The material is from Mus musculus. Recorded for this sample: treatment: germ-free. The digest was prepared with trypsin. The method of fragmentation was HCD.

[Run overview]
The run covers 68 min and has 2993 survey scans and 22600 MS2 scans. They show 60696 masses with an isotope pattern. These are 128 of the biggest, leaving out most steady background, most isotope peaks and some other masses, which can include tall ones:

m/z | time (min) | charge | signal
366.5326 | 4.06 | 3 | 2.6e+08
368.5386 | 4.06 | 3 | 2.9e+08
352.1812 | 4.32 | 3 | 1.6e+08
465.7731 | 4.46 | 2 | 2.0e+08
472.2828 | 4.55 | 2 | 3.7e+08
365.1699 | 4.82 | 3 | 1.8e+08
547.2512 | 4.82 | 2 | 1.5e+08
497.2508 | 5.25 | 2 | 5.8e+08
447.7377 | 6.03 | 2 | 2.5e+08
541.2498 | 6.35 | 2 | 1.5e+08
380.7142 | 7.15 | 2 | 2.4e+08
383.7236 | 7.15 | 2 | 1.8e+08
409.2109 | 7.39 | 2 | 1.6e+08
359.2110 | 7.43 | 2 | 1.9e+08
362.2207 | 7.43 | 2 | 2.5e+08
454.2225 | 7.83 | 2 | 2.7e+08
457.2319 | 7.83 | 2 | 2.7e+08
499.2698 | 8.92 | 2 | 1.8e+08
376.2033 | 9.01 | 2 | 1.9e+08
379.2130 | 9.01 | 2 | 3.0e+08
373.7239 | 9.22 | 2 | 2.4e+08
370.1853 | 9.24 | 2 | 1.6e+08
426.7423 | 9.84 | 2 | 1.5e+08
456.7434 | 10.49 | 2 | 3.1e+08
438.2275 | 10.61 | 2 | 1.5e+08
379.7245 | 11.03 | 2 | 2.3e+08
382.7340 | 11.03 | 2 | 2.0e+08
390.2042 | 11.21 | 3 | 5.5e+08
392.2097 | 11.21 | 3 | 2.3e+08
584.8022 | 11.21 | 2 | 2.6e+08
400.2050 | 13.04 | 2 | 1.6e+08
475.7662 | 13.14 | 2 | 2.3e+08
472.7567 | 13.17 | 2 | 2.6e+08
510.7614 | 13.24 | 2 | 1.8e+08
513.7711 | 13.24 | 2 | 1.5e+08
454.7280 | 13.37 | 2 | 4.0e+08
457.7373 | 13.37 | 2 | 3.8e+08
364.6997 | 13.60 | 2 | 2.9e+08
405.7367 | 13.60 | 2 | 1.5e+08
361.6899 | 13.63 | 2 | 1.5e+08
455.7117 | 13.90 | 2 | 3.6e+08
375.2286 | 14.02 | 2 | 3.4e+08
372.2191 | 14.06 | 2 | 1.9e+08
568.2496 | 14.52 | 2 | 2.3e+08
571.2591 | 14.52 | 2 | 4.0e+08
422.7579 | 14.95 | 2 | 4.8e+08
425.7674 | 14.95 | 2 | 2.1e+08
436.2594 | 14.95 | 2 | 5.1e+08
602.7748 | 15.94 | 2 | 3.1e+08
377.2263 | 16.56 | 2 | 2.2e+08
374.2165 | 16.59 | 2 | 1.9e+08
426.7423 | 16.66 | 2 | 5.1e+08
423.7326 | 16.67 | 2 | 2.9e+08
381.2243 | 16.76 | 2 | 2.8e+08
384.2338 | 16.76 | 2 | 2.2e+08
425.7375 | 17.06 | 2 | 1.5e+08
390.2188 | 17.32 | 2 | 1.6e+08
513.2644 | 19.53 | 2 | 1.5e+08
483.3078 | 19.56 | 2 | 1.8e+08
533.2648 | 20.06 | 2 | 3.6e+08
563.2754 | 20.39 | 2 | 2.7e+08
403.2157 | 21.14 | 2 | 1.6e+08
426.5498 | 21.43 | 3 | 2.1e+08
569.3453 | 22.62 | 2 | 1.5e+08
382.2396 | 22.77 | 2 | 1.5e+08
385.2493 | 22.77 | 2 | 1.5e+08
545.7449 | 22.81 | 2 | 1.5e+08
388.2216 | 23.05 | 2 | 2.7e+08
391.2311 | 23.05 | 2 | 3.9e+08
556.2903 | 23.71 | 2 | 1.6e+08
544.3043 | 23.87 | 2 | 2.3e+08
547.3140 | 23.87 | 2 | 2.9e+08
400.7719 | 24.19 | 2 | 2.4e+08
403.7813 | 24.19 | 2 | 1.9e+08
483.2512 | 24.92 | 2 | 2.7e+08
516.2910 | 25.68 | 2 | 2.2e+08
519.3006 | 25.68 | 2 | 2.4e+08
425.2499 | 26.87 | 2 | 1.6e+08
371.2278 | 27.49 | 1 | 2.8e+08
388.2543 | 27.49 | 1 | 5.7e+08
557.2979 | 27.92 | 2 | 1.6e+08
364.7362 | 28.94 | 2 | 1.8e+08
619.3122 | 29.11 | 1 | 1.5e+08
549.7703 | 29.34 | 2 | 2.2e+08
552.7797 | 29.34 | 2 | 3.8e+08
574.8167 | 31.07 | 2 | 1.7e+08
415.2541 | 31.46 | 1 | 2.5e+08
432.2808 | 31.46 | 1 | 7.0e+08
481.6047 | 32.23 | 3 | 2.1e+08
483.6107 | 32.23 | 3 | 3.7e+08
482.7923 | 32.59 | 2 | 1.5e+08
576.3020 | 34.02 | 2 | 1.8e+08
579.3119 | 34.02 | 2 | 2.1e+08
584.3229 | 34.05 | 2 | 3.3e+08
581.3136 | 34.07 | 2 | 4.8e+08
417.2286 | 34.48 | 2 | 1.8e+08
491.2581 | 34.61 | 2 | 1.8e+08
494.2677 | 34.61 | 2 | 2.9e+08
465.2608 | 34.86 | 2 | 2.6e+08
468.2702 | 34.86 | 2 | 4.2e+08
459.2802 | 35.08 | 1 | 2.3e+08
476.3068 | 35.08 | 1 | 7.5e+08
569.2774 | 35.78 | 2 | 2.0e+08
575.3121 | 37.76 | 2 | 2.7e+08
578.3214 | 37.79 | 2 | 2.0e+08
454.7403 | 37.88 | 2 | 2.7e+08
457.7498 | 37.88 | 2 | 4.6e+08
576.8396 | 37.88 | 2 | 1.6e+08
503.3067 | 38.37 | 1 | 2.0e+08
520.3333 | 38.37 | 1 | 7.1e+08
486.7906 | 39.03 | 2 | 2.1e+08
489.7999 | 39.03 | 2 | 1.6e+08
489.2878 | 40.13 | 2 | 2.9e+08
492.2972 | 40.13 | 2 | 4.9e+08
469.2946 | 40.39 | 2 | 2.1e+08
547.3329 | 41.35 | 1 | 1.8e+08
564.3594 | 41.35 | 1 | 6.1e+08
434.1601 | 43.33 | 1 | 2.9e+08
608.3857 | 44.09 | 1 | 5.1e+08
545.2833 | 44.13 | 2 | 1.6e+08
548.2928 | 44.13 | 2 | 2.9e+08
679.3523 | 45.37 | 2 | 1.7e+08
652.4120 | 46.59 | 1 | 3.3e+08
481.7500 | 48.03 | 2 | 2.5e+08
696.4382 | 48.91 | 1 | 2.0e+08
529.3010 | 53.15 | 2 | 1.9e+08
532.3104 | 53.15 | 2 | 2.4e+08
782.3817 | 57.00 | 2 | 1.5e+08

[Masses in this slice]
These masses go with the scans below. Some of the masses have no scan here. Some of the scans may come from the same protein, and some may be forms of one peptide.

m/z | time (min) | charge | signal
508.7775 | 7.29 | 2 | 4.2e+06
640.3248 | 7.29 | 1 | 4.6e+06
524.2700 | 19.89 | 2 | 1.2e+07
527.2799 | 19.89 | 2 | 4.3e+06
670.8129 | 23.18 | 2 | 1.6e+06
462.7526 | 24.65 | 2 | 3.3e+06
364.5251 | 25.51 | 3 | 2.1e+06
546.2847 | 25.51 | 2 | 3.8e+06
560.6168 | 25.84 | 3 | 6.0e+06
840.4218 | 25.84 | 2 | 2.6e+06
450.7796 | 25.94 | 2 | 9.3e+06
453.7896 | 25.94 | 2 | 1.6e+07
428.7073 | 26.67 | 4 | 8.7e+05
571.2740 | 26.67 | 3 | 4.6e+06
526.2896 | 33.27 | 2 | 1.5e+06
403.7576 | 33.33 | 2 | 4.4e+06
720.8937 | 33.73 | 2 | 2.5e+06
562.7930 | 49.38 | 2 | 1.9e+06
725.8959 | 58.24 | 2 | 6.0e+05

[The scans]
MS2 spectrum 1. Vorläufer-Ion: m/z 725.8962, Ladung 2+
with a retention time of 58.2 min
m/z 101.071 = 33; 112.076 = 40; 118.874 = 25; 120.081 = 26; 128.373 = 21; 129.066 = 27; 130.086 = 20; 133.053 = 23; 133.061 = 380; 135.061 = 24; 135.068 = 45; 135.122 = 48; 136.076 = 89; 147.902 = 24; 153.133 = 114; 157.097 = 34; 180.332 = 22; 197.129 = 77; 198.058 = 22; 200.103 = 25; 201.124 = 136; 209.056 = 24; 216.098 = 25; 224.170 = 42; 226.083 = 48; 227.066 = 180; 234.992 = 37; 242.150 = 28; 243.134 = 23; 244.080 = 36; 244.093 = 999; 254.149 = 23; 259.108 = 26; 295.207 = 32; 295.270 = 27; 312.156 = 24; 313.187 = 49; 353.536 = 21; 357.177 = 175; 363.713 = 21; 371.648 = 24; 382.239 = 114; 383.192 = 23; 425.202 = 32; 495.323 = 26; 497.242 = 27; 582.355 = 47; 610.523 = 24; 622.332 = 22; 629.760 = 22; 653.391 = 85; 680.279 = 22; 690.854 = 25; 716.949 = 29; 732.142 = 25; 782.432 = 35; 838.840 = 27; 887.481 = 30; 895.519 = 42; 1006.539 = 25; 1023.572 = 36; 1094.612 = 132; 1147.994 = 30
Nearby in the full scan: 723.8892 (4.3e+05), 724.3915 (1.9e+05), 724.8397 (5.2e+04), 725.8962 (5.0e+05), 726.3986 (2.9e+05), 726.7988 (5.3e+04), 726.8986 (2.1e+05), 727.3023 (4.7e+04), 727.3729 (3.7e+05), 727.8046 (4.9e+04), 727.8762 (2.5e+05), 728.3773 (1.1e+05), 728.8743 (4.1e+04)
Matched peaks:
- y1, 153.133
- y2, 224.170
- y3, 295.207
- y4, 382.239
- y5, 495.323
- y6, 582.355
- y7, 653.391
- y8, 782.432
- y9, 895.519
- y10, 1023.572
- y11, 1094.612
- b2, 244.093
- b3, 357.177
- y1-H2O, 135.122
- b2-H2O, 226.083
- b2-NH3, 227.066
- a2, 216.098
- int(AQ), 200.103
- int(SL), 201.124
- int(QI), 242.150
- int(LE), 243.134
- int(QIA), 313.187
- immonium Q, 101.071
Possible peptides:
#1 DQIAQLEASLSAAK(+6.02) (99%)
From: Lamin-B1 (Lmnb1, P14733)

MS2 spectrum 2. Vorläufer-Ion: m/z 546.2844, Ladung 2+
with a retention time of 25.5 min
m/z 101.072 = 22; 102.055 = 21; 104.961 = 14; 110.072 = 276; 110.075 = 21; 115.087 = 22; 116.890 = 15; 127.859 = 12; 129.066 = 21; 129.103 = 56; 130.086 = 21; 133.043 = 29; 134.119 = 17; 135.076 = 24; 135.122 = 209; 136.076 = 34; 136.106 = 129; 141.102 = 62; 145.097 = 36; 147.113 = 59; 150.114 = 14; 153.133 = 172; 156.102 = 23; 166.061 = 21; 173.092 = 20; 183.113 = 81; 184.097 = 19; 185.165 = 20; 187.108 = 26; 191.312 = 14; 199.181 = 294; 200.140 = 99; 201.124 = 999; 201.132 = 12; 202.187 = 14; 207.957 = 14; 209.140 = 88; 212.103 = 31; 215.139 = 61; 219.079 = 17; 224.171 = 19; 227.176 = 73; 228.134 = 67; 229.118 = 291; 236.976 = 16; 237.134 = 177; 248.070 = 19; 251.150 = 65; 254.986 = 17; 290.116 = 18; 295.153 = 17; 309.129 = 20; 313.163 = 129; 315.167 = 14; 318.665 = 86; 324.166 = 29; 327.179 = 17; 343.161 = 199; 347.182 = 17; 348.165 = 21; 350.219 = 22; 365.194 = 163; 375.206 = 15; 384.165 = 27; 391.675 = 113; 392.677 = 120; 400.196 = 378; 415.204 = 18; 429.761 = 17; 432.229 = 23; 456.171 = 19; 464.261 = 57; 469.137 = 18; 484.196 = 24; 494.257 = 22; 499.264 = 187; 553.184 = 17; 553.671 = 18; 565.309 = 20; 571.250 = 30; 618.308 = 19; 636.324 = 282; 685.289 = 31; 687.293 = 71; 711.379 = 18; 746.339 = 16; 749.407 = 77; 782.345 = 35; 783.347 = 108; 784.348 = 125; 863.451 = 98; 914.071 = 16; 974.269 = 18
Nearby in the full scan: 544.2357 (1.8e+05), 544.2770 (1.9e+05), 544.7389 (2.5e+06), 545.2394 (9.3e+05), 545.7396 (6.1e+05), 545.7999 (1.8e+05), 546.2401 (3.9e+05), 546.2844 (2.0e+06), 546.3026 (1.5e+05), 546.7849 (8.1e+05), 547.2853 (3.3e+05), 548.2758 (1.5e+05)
Matched peaks:
- y1, 153.133
- y2, 313.163
- y3, 400.196
- y4, 499.264
- y5, 636.324
- y5^2+, 318.665
- y6, 749.407
- y6^2+, 375.206
- y7, 863.451
- y7^2+, 432.229
- b2, 229.118
- b3, 343.161
- y1-H2O, 135.122
- y1-NH3, 136.106
- y2-H2O, 295.153
- y5-H2O, 618.308
- a2, 201.124
- a3, 315.167
- int(VS), 187.108
- int(LN-CO), 200.140
- int(HV-CO), 209.140
- int(LN), 228.134
- int(HV), 237.134
- int(SC(+57.02)), 248.070
- int(IH), 251.150
- int(HVS), 324.166
- int(IHV), 350.219
- int(NIH), 365.194
- int(NIHV), 464.261
- int(HVSC(+57.02)), 484.196
- immonium H, 110.072
- immonium C(cam), 133.043
Possible peptides:
#1 DLNIHVSC(+57.02)K(+6.02) (99%)
From: Scavenger receptor cysteine-rich domain-containing protein DMBT1 (Dmbt1, Q60997)

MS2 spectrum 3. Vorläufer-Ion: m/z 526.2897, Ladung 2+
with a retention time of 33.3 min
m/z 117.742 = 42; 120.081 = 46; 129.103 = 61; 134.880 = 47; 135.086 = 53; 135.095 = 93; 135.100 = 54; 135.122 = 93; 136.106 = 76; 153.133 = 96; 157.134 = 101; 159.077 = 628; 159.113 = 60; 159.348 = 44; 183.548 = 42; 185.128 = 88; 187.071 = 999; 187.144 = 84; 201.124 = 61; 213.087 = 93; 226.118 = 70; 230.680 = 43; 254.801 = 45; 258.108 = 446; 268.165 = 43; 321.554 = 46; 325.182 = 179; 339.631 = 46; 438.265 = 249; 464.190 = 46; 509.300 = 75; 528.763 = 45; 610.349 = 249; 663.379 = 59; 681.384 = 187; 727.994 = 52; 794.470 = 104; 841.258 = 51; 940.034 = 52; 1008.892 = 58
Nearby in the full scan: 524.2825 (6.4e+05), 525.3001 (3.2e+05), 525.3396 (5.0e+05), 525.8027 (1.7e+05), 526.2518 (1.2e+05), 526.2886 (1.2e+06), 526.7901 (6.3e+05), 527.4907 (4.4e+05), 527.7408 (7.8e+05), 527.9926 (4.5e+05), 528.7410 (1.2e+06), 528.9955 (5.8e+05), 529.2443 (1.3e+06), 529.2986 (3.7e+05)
Matched peaks:
- y1, 153.133
- y3, 325.182
- y4, 438.265
- y5, 509.300
- y6, 610.349
- y7, 681.384
- y8, 794.470
- b2, 187.071
- b3, 258.108
- y1-H2O, 135.122
- y1-NH3, 136.106
- y7-H2O, 663.379
- a2, 159.077
- int(AL-CO), 157.134
- int(AL), 185.128
Possible peptides:
#1 DAALATALGDK(+6.02) (99%)
From: Lamin-B1 (Lmnb1, P14733)

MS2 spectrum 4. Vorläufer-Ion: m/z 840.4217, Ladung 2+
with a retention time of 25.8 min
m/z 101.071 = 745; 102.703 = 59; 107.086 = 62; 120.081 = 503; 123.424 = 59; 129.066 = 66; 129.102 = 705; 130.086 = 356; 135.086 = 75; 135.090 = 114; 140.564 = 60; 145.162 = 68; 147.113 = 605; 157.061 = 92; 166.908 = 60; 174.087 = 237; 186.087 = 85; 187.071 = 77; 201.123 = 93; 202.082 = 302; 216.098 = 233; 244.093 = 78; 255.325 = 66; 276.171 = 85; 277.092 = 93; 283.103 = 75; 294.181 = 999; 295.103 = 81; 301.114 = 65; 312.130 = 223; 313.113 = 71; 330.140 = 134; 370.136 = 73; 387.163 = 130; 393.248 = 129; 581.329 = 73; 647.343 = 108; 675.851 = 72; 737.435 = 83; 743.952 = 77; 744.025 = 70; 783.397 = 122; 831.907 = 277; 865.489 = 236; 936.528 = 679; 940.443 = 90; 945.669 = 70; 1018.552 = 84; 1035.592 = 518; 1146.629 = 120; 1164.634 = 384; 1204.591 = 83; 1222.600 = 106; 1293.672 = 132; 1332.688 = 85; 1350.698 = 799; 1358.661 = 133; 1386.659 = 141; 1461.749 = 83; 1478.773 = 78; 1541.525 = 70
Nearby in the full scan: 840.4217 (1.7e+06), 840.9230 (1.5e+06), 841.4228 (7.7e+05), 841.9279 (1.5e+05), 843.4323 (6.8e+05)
Matched peaks:
- y1, 147.113
- y2, 294.181
- y3, 393.248
- y5, 581.329
- y6, 737.435
- y7, 865.489
- y8, 936.528
- y9, 1035.592
- y10, 1164.634
- y11, 1293.672
- y11^2+, 647.343
- y12, 1350.698
- y12^2+, 675.851
- y13, 1478.773
- y14^2+, 783.397
- b2, 202.082
- b3, 330.140
- b4, 387.163
- b13, 1386.659
- y1-H2O, 129.102
- y1-NH3, 130.086
- y2-H2O, 276.171
- y10-H2O, 1146.629
- y12-H2O, 1332.688
- b3-H2O, 312.130
- b3-NH3, 313.113
- b4-NH3, 370.136
- a2, 174.087
- a13, 1358.661
- prec-NH3^2+, 831.907
- int(QG), 186.087
- int(GE), 187.071
- int(TV), 201.123
- int(SQ), 216.098
- immonium Q, 101.071
- immonium F, 120.081
Possible peptides:
#1 NSQGEEVAQRSTVFK (99%)
From: Lamin-B1 (Lmnb1, P14733)

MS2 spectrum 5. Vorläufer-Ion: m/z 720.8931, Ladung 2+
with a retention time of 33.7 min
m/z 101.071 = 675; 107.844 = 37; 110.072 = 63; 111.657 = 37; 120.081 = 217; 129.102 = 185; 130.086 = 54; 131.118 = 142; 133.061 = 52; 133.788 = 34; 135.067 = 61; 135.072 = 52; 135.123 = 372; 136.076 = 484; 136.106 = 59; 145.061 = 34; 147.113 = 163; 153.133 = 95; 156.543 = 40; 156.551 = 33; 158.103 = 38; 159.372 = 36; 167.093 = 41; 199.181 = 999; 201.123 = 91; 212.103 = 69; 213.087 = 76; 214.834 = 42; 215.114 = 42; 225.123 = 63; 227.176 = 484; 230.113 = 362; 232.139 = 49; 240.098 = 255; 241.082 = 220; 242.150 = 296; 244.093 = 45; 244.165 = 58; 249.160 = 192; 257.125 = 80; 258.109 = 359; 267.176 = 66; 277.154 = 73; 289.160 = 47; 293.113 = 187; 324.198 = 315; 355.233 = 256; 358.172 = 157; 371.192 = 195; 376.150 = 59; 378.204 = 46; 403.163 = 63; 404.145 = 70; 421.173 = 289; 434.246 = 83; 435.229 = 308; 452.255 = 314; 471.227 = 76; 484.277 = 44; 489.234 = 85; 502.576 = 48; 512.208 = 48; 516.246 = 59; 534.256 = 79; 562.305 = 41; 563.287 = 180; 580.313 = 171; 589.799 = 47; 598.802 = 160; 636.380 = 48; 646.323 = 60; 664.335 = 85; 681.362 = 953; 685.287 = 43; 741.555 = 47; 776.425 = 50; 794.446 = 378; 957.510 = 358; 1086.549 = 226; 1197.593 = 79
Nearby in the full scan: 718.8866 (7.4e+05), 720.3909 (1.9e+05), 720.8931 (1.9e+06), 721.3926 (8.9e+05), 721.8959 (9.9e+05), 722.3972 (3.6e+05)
Matched peaks:
- y1, 153.133
- y2, 267.176
- y3, 324.198
- y4, 452.255
- y5, 580.313
- y6, 681.362
- y7, 794.446
- y8, 957.510
- y9, 1086.549
- b2, 227.176
- b3, 355.233
- b4, 484.277
- y1-H2O, 135.123
- y1-NH3, 136.106
- y4-H2O, 434.246
- y4-NH3, 435.229
- y5-NH3, 563.287
- y6-NH3, 664.335
- y10-NH3, 1197.593
- y10-H2O^2+, 598.802
- a2, 199.181
- int(TQ-H2O), 212.103
- int(TQ), 230.113
- int(QE-H2O), 240.098
- int(LQ), 242.150
- int(YI-CO), 249.160
- int(QQ), 257.125
- int(QE), 258.109
- int(YI), 277.154
- int(EY), 293.113
- int(TQQ), 358.172
- int(LQE), 371.192
- int(YIT), 378.204
- int(QEY-H2O), 403.163
- int(QEY), 421.173
- int(LQEY), 534.256
- immonium Q, 101.071
- immonium Y, 136.076
Possible peptides:
#1 ILQEYITQQGNK(+6.02) (99%)
From: AP-1 complex subunit mu-2 (Ap1m2, Q9WVP1)

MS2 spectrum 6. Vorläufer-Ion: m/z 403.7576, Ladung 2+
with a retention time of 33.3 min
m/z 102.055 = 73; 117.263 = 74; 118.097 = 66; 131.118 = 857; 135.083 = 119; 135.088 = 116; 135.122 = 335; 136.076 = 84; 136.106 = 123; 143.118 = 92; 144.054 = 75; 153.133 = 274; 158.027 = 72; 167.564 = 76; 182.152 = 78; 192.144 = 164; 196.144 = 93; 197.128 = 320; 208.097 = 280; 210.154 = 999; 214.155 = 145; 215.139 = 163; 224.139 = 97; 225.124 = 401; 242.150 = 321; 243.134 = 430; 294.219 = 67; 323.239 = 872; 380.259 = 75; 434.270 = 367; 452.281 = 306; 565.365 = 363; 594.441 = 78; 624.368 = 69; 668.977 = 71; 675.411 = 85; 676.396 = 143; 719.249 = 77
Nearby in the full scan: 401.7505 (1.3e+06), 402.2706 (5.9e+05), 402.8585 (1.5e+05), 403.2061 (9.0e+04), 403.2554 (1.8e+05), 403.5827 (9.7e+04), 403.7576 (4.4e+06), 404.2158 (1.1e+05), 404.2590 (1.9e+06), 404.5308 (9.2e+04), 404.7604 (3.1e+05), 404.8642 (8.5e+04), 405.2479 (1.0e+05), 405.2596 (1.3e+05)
Matched peaks:
- y1, 153.133
- y2, 210.154
- y3, 323.239
- y4, 452.281
- y5, 565.365
- b2, 242.150
- y1-H2O, 135.122
- y1-NH3, 136.106
- y2-H2O, 192.144
- y4-H2O, 434.270
- y6-H2O, 675.411
- y6-NH3, 676.396
- b2-H2O, 224.139
- b2-NH3, 225.124
- a2, 214.155
- int(IE-CO), 215.139
- int(IE), 243.134
- immonium E, 102.055
Possible peptides:
#1 LQIELGK(+6.02) (70%)
#2 LQIEIGK(+6.02) (30%)
From: Lamin-B1 (Lmnb1, P14733) (or a close relative)

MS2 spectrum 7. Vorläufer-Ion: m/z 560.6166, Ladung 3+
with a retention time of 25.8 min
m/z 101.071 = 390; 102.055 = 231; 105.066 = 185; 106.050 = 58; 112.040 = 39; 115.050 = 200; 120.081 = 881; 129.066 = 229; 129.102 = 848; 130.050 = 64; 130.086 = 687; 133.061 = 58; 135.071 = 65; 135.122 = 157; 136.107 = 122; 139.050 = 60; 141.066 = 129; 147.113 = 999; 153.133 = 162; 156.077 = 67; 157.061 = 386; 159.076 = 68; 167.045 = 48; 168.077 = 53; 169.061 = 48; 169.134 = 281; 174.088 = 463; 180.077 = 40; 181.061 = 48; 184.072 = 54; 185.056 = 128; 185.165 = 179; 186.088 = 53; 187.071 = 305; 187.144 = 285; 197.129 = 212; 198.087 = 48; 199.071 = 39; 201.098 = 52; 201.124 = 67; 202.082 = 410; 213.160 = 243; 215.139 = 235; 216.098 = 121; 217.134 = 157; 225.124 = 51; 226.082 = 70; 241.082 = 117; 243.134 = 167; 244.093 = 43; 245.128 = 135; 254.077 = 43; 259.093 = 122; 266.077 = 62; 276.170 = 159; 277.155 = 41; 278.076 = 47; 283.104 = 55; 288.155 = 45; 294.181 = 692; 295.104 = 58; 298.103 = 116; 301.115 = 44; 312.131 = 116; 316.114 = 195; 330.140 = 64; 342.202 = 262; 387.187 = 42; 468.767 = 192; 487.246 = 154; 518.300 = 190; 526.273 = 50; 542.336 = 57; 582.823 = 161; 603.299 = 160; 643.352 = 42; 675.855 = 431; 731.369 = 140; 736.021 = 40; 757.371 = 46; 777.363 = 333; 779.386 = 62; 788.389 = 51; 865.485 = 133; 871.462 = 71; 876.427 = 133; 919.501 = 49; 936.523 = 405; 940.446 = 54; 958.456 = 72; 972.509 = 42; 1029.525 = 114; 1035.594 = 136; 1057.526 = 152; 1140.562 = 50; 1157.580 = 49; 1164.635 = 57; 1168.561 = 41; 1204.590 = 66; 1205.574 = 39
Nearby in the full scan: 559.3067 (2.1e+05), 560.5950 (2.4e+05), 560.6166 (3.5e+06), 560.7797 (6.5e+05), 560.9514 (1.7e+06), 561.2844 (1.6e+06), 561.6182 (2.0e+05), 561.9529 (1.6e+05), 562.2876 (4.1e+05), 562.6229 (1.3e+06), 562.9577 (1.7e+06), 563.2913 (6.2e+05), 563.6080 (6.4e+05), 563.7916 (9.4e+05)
The same neutral mass as scan 4, at another charge and at about the same time. Recurring here: that scan's b3, y1, y2, y7, y8, y9, y10 and y12^2+.
Matched peaks:
- y1, 147.113
- y2, 294.181
- y3^2+, 197.129
- y7, 865.485
- y8, 936.523
- y8^2+, 468.767
- y9, 1035.594
- y9^2+, 518.300
- y10, 1164.635
- y10^2+, 582.823
- y12^2+, 675.855
- b2, 202.082
- b3, 330.140
- y1-H2O, 129.102
- y1-NH3, 130.086
- y2-H2O, 276.170
- y2-NH3, 277.155
- y8-NH3, 919.501
- y13-NH3^2+, 731.369
- b2-H2O, 184.072
- b2-NH3, 185.056
- b3-H2O, 312.131
- a2, 174.088
- int(GE-CO), 159.076
- int(GE-H2O), 169.061
- int(QG), 186.088
- int(GE), 187.071
- int(SQ-H2O), 198.087
- int(TV), 201.124
- int(SQ), 216.098
- int(EE-H2O), 241.082
- int(EE), 259.093
- int(STV), 288.155
- int(GEE-H2O), 298.103
- int(GEE), 316.114
- immonium Q, 101.071
- immonium E, 102.055
- immonium F, 120.081
Possible peptides:
#1 NSQGEEVAQRSTVFK (99%)
From: Lamin-B1 (Lmnb1, P14733)

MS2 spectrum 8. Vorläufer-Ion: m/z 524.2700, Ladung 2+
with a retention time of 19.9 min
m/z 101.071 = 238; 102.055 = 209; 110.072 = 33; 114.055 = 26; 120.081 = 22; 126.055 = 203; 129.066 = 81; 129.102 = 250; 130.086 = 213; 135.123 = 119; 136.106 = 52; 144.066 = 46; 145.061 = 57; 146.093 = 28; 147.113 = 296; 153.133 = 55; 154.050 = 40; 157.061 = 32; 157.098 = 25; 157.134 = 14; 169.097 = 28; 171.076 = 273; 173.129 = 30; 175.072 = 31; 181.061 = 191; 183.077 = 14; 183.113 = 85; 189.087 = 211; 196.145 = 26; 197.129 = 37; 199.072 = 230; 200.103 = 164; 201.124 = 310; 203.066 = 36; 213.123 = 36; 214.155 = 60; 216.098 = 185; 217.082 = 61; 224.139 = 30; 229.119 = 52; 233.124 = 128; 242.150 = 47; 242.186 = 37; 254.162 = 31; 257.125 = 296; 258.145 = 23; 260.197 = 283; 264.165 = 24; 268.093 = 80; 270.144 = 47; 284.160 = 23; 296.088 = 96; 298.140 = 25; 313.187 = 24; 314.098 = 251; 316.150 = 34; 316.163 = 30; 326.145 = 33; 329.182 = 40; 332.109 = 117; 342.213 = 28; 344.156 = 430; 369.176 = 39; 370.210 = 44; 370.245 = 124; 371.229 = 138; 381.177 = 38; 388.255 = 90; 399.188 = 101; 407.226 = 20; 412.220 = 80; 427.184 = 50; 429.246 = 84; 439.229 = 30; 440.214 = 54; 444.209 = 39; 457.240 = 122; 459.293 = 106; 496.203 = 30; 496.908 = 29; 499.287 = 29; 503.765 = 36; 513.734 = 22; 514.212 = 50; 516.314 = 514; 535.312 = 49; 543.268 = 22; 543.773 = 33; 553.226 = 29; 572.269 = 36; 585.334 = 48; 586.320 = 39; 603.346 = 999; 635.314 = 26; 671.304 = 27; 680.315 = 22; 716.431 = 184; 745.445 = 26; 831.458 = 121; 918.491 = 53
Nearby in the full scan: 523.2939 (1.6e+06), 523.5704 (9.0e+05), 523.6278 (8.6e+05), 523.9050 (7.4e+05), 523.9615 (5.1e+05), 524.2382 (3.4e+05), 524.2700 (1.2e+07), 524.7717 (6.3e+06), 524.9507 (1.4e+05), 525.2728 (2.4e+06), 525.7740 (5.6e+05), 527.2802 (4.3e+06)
Matched peaks:
- y1, 147.113
- y2, 260.197
- y3, 388.255
- y4, 459.293
- y5, 516.314
- y6, 603.346
- y7, 716.431
- y8, 831.458
- y9, 918.491
- b2, 217.082
- b3, 332.109
- y1-H2O, 129.102
- y1-NH3, 130.086
- y2-H2O, 242.186
- y3-H2O, 370.245
- y3-NH3, 371.229
- y5-NH3, 499.287
- y6-H2O, 585.334
- y6-NH3, 586.320
- y8-H2O^2+, 407.226
- b2-H2O, 199.072
- b3-H2O, 314.098
- b4-H2O, 427.184
- b5-H2O, 514.212
- a1, 102.055
- a2, 189.087
- int(GA), 129.066
- int(SG), 145.061
- int(LS-CO), 173.129
- int(SD-CO), 175.072
- int(LS-H2O), 183.113
- int(AQ), 200.103
- int(LS), 201.124
- int(SD), 203.066
- int(QI-CO), 214.155
- int(SGA), 216.098
- int(DL), 229.119
- int(QI), 242.150
- int(GAQ), 257.125
- int(LSG), 258.145
- int(SDL-H2O), 298.140
- int(AQI), 313.187
- int(SDL), 316.150
- int(LSGA), 329.182
- int(SGAQ), 344.156
- int(GAQI), 370.210
- immonium Q, 101.071
Possible peptides:
#1 ESDLSGAQIK (99%)
From: Lamin-B1 (Lmnb1, P14733)

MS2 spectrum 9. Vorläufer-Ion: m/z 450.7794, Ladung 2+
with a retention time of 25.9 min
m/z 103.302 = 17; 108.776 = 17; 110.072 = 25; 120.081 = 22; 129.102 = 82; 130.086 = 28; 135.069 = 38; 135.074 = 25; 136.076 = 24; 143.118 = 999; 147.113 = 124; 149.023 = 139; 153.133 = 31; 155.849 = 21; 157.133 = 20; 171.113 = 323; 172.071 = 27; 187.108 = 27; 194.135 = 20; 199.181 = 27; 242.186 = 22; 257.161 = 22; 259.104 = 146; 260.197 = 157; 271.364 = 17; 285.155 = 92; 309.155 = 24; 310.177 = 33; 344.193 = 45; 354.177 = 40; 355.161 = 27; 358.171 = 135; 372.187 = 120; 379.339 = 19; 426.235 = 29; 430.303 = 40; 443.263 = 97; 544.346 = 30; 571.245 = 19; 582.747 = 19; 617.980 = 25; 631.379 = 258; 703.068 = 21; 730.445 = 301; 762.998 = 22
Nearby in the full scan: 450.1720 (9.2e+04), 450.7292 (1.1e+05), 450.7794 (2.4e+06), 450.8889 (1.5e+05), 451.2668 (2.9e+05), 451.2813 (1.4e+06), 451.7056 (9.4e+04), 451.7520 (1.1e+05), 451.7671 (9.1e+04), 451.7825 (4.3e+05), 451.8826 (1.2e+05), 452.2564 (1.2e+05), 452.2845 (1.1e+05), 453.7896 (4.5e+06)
Matched peaks:
- y1, 147.113
- y2, 260.197
- y4, 430.303
- y5, 544.346
- y6, 631.379
- y7, 730.445
- b2, 171.113
- y1-H2O, 129.102
- y1-NH3, 130.086
- a2, 143.118
- a3, 242.186
- int(NG), 172.071
- int(VS), 187.108
- int(SNG), 259.104
- int(NGI), 285.155
- int(VSNG), 358.171
- int(SNGI), 372.187
Possible peptides:
#1 AVVSNGIIK (99%)
From: Scavenger receptor cysteine-rich domain-containing protein DMBT1 (Dmbt1, Q60997)

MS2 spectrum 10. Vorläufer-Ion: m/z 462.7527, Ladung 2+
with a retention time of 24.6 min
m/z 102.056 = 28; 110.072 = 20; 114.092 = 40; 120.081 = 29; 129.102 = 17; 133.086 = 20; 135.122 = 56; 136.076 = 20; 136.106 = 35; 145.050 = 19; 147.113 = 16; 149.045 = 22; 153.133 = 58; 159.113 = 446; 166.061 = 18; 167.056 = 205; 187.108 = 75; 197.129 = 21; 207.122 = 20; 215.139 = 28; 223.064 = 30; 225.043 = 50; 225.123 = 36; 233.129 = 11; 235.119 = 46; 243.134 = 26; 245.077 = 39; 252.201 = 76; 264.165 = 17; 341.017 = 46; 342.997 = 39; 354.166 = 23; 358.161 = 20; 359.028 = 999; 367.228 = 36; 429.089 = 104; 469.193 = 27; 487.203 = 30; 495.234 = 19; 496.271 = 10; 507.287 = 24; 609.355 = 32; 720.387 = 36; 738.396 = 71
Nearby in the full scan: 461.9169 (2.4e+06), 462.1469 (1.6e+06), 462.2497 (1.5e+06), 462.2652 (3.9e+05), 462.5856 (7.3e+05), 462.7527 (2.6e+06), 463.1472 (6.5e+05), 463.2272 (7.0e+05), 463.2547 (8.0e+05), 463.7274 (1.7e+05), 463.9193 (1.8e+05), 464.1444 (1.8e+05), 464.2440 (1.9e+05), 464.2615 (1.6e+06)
Matched peaks:
- y1, 153.133
- y2, 252.201
- y3, 367.228
- y4, 496.271
- y5, 609.355
- y6, 738.396
- b2, 187.108
- y1-H2O, 135.122
- y1-NH3, 136.106
- y6-H2O, 720.387
- a2, 159.113
- int(LED), 358.161
- int(ELED), 487.203
- immonium E, 102.056
Possible peptides:
#1 SVELEDVK(+6.02) (99%)
From: AP-1 complex subunit mu-2 (Ap1m2, Q9WVP1) (or a close relative)

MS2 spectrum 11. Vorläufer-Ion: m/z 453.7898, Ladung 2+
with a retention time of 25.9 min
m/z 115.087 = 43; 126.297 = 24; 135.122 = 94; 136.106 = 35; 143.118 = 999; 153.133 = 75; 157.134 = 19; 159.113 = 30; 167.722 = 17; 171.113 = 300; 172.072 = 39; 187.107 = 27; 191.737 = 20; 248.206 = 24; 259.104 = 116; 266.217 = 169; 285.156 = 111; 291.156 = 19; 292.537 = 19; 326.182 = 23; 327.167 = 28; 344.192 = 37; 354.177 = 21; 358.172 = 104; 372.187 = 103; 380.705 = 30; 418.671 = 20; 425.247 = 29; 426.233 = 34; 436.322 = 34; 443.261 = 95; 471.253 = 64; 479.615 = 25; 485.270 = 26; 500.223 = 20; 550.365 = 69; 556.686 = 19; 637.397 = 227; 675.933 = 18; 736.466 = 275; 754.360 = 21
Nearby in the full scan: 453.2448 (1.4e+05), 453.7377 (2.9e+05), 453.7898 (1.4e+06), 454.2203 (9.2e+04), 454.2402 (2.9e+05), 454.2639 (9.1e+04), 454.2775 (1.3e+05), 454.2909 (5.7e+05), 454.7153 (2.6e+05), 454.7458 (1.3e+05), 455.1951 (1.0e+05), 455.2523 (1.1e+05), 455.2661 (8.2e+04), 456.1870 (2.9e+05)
Compared with scan 9, the neutral mass is about 6.02 Da heavier. The peaks in common include that scan's b2. Shifted by that mass: that scan's y1 to 153.133, y2 to 266.217, y4 to 436.322, y5 to 550.365, y6 to 637.397.
Matched peaks:
- y1, 153.133
- y2, 266.217
- y4, 436.322
- y5, 550.365
- y6, 637.397
- y7, 736.466
- b2, 171.113
- b5, 471.253
- y1-H2O, 135.122
- y1-NH3, 136.106
- y2-H2O, 248.206
- a2, 143.118
- a5, 443.261
- int(VS-CO), 159.113
- int(NG), 172.072
- int(VS), 187.107
- int(SNG), 259.104
- int(NGI), 285.156
- int(VSNG), 358.172
- int(SNGI), 372.187
Possible peptides:
#1 AVVSNGIIK(+6.02) (99%)
From: Scavenger receptor cysteine-rich domain-containing protein DMBT1 (Dmbt1, Q60997)

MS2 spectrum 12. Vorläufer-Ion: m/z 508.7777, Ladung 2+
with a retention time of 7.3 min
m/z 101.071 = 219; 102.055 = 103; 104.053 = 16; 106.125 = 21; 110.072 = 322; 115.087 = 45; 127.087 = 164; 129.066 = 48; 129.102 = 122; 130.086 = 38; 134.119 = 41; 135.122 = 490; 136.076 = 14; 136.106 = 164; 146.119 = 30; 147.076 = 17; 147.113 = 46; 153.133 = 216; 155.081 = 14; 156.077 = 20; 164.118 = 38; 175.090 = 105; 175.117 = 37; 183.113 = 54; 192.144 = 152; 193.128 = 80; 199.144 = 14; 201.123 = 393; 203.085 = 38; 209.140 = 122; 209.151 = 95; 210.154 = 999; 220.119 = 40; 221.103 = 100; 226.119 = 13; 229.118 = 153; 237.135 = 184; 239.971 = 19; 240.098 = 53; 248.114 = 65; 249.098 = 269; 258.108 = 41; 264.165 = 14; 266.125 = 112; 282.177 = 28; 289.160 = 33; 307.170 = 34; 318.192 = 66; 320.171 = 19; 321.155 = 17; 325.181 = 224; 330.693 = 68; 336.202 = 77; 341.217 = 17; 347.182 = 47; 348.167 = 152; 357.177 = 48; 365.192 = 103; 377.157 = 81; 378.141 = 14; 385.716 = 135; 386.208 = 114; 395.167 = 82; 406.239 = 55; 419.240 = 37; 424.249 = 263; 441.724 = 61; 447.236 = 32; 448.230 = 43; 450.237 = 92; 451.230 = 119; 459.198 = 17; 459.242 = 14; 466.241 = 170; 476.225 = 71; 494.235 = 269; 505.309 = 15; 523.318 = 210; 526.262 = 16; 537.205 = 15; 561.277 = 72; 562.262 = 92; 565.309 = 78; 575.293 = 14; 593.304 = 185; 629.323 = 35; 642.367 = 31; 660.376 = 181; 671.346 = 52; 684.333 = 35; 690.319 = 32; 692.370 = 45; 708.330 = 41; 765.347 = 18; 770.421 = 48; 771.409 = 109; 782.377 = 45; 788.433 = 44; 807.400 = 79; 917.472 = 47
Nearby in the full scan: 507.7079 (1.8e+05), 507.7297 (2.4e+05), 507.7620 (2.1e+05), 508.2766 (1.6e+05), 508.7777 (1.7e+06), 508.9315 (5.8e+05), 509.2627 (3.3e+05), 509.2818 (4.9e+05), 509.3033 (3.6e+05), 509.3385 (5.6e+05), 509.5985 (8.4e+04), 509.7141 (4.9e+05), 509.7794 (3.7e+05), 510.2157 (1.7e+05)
Matched peaks:
- y1, 153.133
- y2, 210.154
- y3, 325.181
- y4, 424.249
- y5, 523.318
- y6, 660.376
- y6^2+, 330.693
- y7, 788.433
- y8, 917.472
- y8^2+, 459.242
- b2, 229.118
- b3, 357.177
- b4, 494.235
- b5, 593.304
- b6, 692.370
- b7, 807.400
- y1-H2O, 135.122
- y1-NH3, 136.106
- y2-H2O, 192.144
- y2-NH3, 193.128
- y3-H2O, 307.170
- y4-H2O, 406.239
- y5-H2O, 505.309
- y6-H2O, 642.367
- y7-H2O, 770.421
- y7-NH3, 771.409
- y7-H2O^2+, 385.716
- y7-NH3^2+, 386.208
- y8-H2O^2+, 450.237
- b4-H2O, 476.225
- b5-H2O, 575.293
- a2, 201.123
- a4, 466.241
- a5, 565.309
- int(VV), 199.144
- int(HV-CO), 209.140
- int(HV), 237.135
- int(EQ-H2O), 240.098
- int(EQ), 258.108
- int(QH), 266.125
- int(HVV), 336.202
- int(QHV), 365.192
- int(EQH-H2O), 377.157
- int(EQH), 395.167
- int(HVVD), 451.230
- immonium Q, 101.071
- immonium E, 102.055
- immonium H, 110.072
Possible peptides:
#1 VEQHVVDGK(+6.02) (99%)
From: RNA-splicing ligase RtcB homolog (Rtcb, Q99LF4)

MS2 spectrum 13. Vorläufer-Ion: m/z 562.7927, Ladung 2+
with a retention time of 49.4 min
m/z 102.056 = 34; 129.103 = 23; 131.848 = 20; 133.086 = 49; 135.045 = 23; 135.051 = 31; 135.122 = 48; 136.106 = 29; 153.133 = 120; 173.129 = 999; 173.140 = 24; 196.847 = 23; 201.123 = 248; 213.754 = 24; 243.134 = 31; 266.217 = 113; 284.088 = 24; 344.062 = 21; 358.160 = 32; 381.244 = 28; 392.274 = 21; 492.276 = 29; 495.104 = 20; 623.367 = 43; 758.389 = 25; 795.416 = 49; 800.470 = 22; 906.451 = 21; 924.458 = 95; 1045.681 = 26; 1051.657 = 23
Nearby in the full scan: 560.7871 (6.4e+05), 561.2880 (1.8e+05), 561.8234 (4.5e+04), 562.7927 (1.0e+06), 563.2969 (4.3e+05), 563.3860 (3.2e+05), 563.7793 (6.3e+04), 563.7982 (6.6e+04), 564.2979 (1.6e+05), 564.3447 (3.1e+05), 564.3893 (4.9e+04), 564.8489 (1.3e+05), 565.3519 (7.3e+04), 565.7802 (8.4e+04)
Matched peaks:
- y1, 153.133
- y2, 266.217
- y3, 381.244
- y5, 623.367
- y7, 795.416
- y8, 924.458
- b2, 201.123
- y1-H2O, 135.122
- y1-NH3, 136.106
- y4-H2O, 492.276
- y8-H2O, 906.451
- a2, 173.129
- int(LE), 243.134
- int(DLE), 358.160
- immonium E, 102.056
Possible peptides:
#1 SLEGDLEDLK(+6.02) (99%)
From: Lamin-B1 (Lmnb1, P14733)

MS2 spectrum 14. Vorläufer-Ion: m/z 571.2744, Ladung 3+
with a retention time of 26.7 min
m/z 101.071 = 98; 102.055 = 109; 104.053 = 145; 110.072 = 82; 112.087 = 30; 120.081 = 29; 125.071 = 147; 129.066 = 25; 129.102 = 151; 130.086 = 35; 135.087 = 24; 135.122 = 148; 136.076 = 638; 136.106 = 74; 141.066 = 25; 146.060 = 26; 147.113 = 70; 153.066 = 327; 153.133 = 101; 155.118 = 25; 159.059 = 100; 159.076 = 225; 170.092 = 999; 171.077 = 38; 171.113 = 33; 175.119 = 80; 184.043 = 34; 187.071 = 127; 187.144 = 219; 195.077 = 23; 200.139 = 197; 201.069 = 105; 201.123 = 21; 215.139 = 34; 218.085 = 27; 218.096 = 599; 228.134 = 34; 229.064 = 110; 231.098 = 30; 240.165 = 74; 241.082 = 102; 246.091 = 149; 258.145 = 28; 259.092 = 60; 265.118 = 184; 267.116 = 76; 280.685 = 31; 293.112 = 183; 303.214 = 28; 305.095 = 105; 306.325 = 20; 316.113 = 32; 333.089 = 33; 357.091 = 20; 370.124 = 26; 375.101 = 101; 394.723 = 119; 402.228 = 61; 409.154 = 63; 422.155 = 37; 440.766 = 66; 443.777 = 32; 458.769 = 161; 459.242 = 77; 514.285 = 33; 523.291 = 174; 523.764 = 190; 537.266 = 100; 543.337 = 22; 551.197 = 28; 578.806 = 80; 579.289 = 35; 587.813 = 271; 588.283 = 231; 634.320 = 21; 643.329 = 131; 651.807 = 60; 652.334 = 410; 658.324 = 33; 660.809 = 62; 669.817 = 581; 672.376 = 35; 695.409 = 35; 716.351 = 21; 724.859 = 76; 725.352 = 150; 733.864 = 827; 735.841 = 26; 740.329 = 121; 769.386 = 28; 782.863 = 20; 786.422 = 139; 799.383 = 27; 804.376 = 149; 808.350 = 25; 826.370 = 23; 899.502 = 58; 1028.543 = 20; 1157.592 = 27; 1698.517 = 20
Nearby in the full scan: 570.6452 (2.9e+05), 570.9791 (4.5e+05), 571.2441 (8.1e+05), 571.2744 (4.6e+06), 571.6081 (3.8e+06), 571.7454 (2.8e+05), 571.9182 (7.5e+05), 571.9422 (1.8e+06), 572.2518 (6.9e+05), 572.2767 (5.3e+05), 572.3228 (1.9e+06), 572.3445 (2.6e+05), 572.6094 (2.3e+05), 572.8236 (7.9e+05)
Matched peaks:
- y1, 147.113
- y2, 303.214
- y4^2+, 280.685
- y6^2+, 402.228
- y7^2+, 458.769
- y8^2+, 523.291
- y9^2+, 587.813
- y10^2+, 652.334
- y11^2+, 733.864
- y12^2+, 799.383
- b2, 246.091
- b3, 409.154
- y1-H2O, 129.102
- y1-NH3, 130.086
- y4-NH3, 543.337
- y5-NH3, 672.376
- y6-NH3, 786.422
- y7-NH3, 899.502
- y8-NH3, 1028.543
- y8-H2O^2+, 514.285
- y9-NH3, 1157.592
- y9-H2O^2+, 578.806
- y10-H2O^2+, 643.329
- y11-H2O^2+, 724.859
- y11-NH3^2+, 725.352
- b2-NH3, 229.064
- a2, 218.096
- int(IN-CO), 200.139
- int(IN), 228.134
- int(ET), 231.098
- int(EE-H2O), 241.082
- int(EE), 259.092
- int(YE-CO), 265.118
- int(YE), 293.112
- int(YEE), 422.155
- int(YEEE), 551.197
- immonium E, 102.055
- immonium M, 104.053
- immonium R-NH3, 112.087
- immonium Y, 136.076
Possible peptides:
#1 NMYEEEINETRRK (99%)
From: Lamin-B1 (Lmnb1, P14733)

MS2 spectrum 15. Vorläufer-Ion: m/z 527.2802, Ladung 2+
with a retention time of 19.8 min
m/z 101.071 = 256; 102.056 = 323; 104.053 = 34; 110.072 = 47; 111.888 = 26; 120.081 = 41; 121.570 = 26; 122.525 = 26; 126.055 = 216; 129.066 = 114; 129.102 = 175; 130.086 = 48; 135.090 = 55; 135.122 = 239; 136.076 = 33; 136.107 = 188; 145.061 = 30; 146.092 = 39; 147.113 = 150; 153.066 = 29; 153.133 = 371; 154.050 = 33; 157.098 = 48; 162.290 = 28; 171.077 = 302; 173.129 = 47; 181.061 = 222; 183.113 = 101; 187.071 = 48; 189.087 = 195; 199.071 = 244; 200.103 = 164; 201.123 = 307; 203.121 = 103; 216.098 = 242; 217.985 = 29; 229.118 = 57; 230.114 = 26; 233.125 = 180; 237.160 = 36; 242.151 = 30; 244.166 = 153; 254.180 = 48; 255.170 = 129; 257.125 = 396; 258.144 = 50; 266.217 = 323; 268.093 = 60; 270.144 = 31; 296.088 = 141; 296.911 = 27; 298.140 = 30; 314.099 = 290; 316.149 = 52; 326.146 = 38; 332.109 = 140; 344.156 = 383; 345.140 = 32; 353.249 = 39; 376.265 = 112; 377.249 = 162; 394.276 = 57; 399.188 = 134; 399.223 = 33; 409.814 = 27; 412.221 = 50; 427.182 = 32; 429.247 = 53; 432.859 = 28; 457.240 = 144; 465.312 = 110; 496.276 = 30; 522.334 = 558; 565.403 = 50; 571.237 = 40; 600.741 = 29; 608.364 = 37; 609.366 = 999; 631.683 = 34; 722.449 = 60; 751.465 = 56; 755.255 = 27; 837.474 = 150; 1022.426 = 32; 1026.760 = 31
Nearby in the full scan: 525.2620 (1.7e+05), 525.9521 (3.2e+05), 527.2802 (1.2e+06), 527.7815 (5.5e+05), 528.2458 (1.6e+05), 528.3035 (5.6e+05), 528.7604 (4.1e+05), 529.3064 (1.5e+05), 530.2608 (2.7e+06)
Relative to scan 8, the neutral mass is about 6.02 Da heavier. Shared peaks include that scan's b3. Moved by the same mass: that scan's y1 to 153.133, y2 to 266.217, y3 to 394.276, y4 to 465.312, y5 to 522.334.
Matched peaks:
- y1, 153.133
- y2, 266.217
- y3, 394.276
- y4, 465.312
- y5, 522.334
- y6, 609.366
- y7, 722.449
- y8, 837.474
- b3, 332.109
- y1-H2O, 135.122
- y1-NH3, 136.107
- y3-H2O, 376.265
- y3-NH3, 377.249
- b2-H2O, 199.071
- b3-H2O, 314.099
- b4-H2O, 427.182
- b6-H2O, 571.237
- a1, 102.056
- a2, 189.087
- int(GA), 129.066
- int(SG), 145.061
- int(LS-CO), 173.129
- int(LS-H2O), 183.113
- int(AQ), 200.103
- int(LS), 201.123
- int(SGA), 216.098
- int(DL), 229.118
- int(QI), 242.151
- int(GAQ), 257.125
- int(LSG), 258.144
- int(SDL-H2O), 298.140
- int(SDL), 316.149
- int(SGAQ), 344.156
- immonium Q, 101.071
Possible peptides:
#1 ESDLSGAQIK(+6.02) (99%)
From: Lamin-B1 (Lmnb1, P14733)

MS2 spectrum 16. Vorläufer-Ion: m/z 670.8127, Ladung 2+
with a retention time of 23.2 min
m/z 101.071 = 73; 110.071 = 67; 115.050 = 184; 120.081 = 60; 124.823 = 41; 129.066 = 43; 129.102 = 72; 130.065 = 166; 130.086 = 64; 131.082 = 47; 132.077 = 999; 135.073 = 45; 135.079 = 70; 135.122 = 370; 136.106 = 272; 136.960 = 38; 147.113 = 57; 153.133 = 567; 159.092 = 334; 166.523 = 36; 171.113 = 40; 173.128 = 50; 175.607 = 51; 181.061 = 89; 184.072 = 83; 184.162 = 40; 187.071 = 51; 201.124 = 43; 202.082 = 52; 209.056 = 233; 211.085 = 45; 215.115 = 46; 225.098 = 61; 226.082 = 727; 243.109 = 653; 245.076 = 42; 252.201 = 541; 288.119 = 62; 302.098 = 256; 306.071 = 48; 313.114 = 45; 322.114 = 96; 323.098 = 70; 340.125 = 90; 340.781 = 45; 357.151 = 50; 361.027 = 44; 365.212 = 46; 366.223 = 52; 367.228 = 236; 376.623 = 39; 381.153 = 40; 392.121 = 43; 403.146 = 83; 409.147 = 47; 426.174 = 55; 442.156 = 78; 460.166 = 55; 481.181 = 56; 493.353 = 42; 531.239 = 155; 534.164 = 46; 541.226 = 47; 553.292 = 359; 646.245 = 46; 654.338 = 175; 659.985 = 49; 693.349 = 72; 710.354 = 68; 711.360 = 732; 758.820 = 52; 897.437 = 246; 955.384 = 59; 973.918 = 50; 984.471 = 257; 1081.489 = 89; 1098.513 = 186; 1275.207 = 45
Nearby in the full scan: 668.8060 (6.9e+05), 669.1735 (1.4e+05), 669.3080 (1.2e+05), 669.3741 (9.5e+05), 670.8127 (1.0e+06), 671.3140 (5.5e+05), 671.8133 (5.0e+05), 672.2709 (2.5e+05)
Matched peaks:
- y1, 153.133
- y2, 252.201
- y3, 367.228
- y5, 553.292
- y6, 654.338
- y7, 711.360
- y8, 897.437
- y9, 984.471
- y10, 1098.513
- b2, 243.109
- b3, 357.151
- y1-H2O, 135.122
- y1-NH3, 136.106
- y7-H2O, 693.349
- y10-NH3, 1081.489
- b2-H2O, 225.098
- b2-NH3, 226.082
- b3-NH3, 340.125
- b4-H2O, 426.174
- a2, 215.115
- int(NS-H2O), 184.072
- int(GE), 187.071
- int(NS), 202.082
- int(ED), 245.076
- int(TGE), 288.119
- int(GED), 302.098
- int(TGED), 403.146
- immonium Q, 101.071
- immonium W, 159.092
Possible peptides:
#1 NQNSWGTGEDVK(+6.02) (99%)
From: Lamin-B1 (Lmnb1, P14733)

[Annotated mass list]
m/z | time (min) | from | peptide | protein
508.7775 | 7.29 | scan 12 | VEQHVVDGK(+6.02) | Rtcb
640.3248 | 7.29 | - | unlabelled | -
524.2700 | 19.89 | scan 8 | ESDLSGAQIK | Lmnb1
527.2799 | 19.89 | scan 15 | ESDLSGAQIK(+6.02) | Lmnb1
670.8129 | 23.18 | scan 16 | NQNSWGTGEDVK(+6.02) | Lmnb1
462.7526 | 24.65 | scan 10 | SVELEDVK(+6.02) | Ap1m2 (or a close relative)
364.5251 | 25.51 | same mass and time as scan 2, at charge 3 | DLNIHVSC(+57.02)K(+6.02) | Dmbt1
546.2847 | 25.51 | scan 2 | DLNIHVSC(+57.02)K(+6.02) | Dmbt1
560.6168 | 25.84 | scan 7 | NSQGEEVAQRSTVFK | Lmnb1
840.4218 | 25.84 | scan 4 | NSQGEEVAQRSTVFK | Lmnb1
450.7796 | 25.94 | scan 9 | AVVSNGIIK | Dmbt1
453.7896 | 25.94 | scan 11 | AVVSNGIIK(+6.02) | Dmbt1
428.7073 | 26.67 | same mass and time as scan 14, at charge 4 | NMYEEEINETRRK | Lmnb1
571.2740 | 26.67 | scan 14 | NMYEEEINETRRK | Lmnb1
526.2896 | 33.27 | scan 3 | DAALATALGDK(+6.02) | Lmnb1
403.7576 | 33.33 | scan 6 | LQIELGK(+6.02) (I or L uncertain) | Lmnb1 (or a close relative)
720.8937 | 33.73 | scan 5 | ILQEYITQQGNK(+6.02) | Ap1m2
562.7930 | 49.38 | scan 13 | SLEGDLEDLK(+6.02) | Lmnb1
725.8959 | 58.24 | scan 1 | DQIAQLEASLSAAK(+6.02) | Lmnb1

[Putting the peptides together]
- Scans 1, 3, 4, 6, 7, 8, 13, 14, 15 and 16: 8 peptides of Lamin-B1 (Lmnb1, P14733). These scans cover residues 104-110, 126-135, 147-157, 159-182, 211-223, 518-529 and 534-548 of its 588 residues. 1 of the peptides could also come from a close relative.
- Scans 2, 9 and 11: 2 peptides of Scavenger receptor cysteine-rich domain-containing protein DMBT1 (Dmbt1, Q60997). These scans cover residues 1824-1832 and 1836-1844 of its 2085 residues.
- Scans 5 and 10: 2 peptides of AP-1 complex subunit mu-2 (Ap1m2, Q9WVP1). These scans cover residues 130-141 and 230-237 of its 423 residues. 1 of the peptides could also come from a close relative.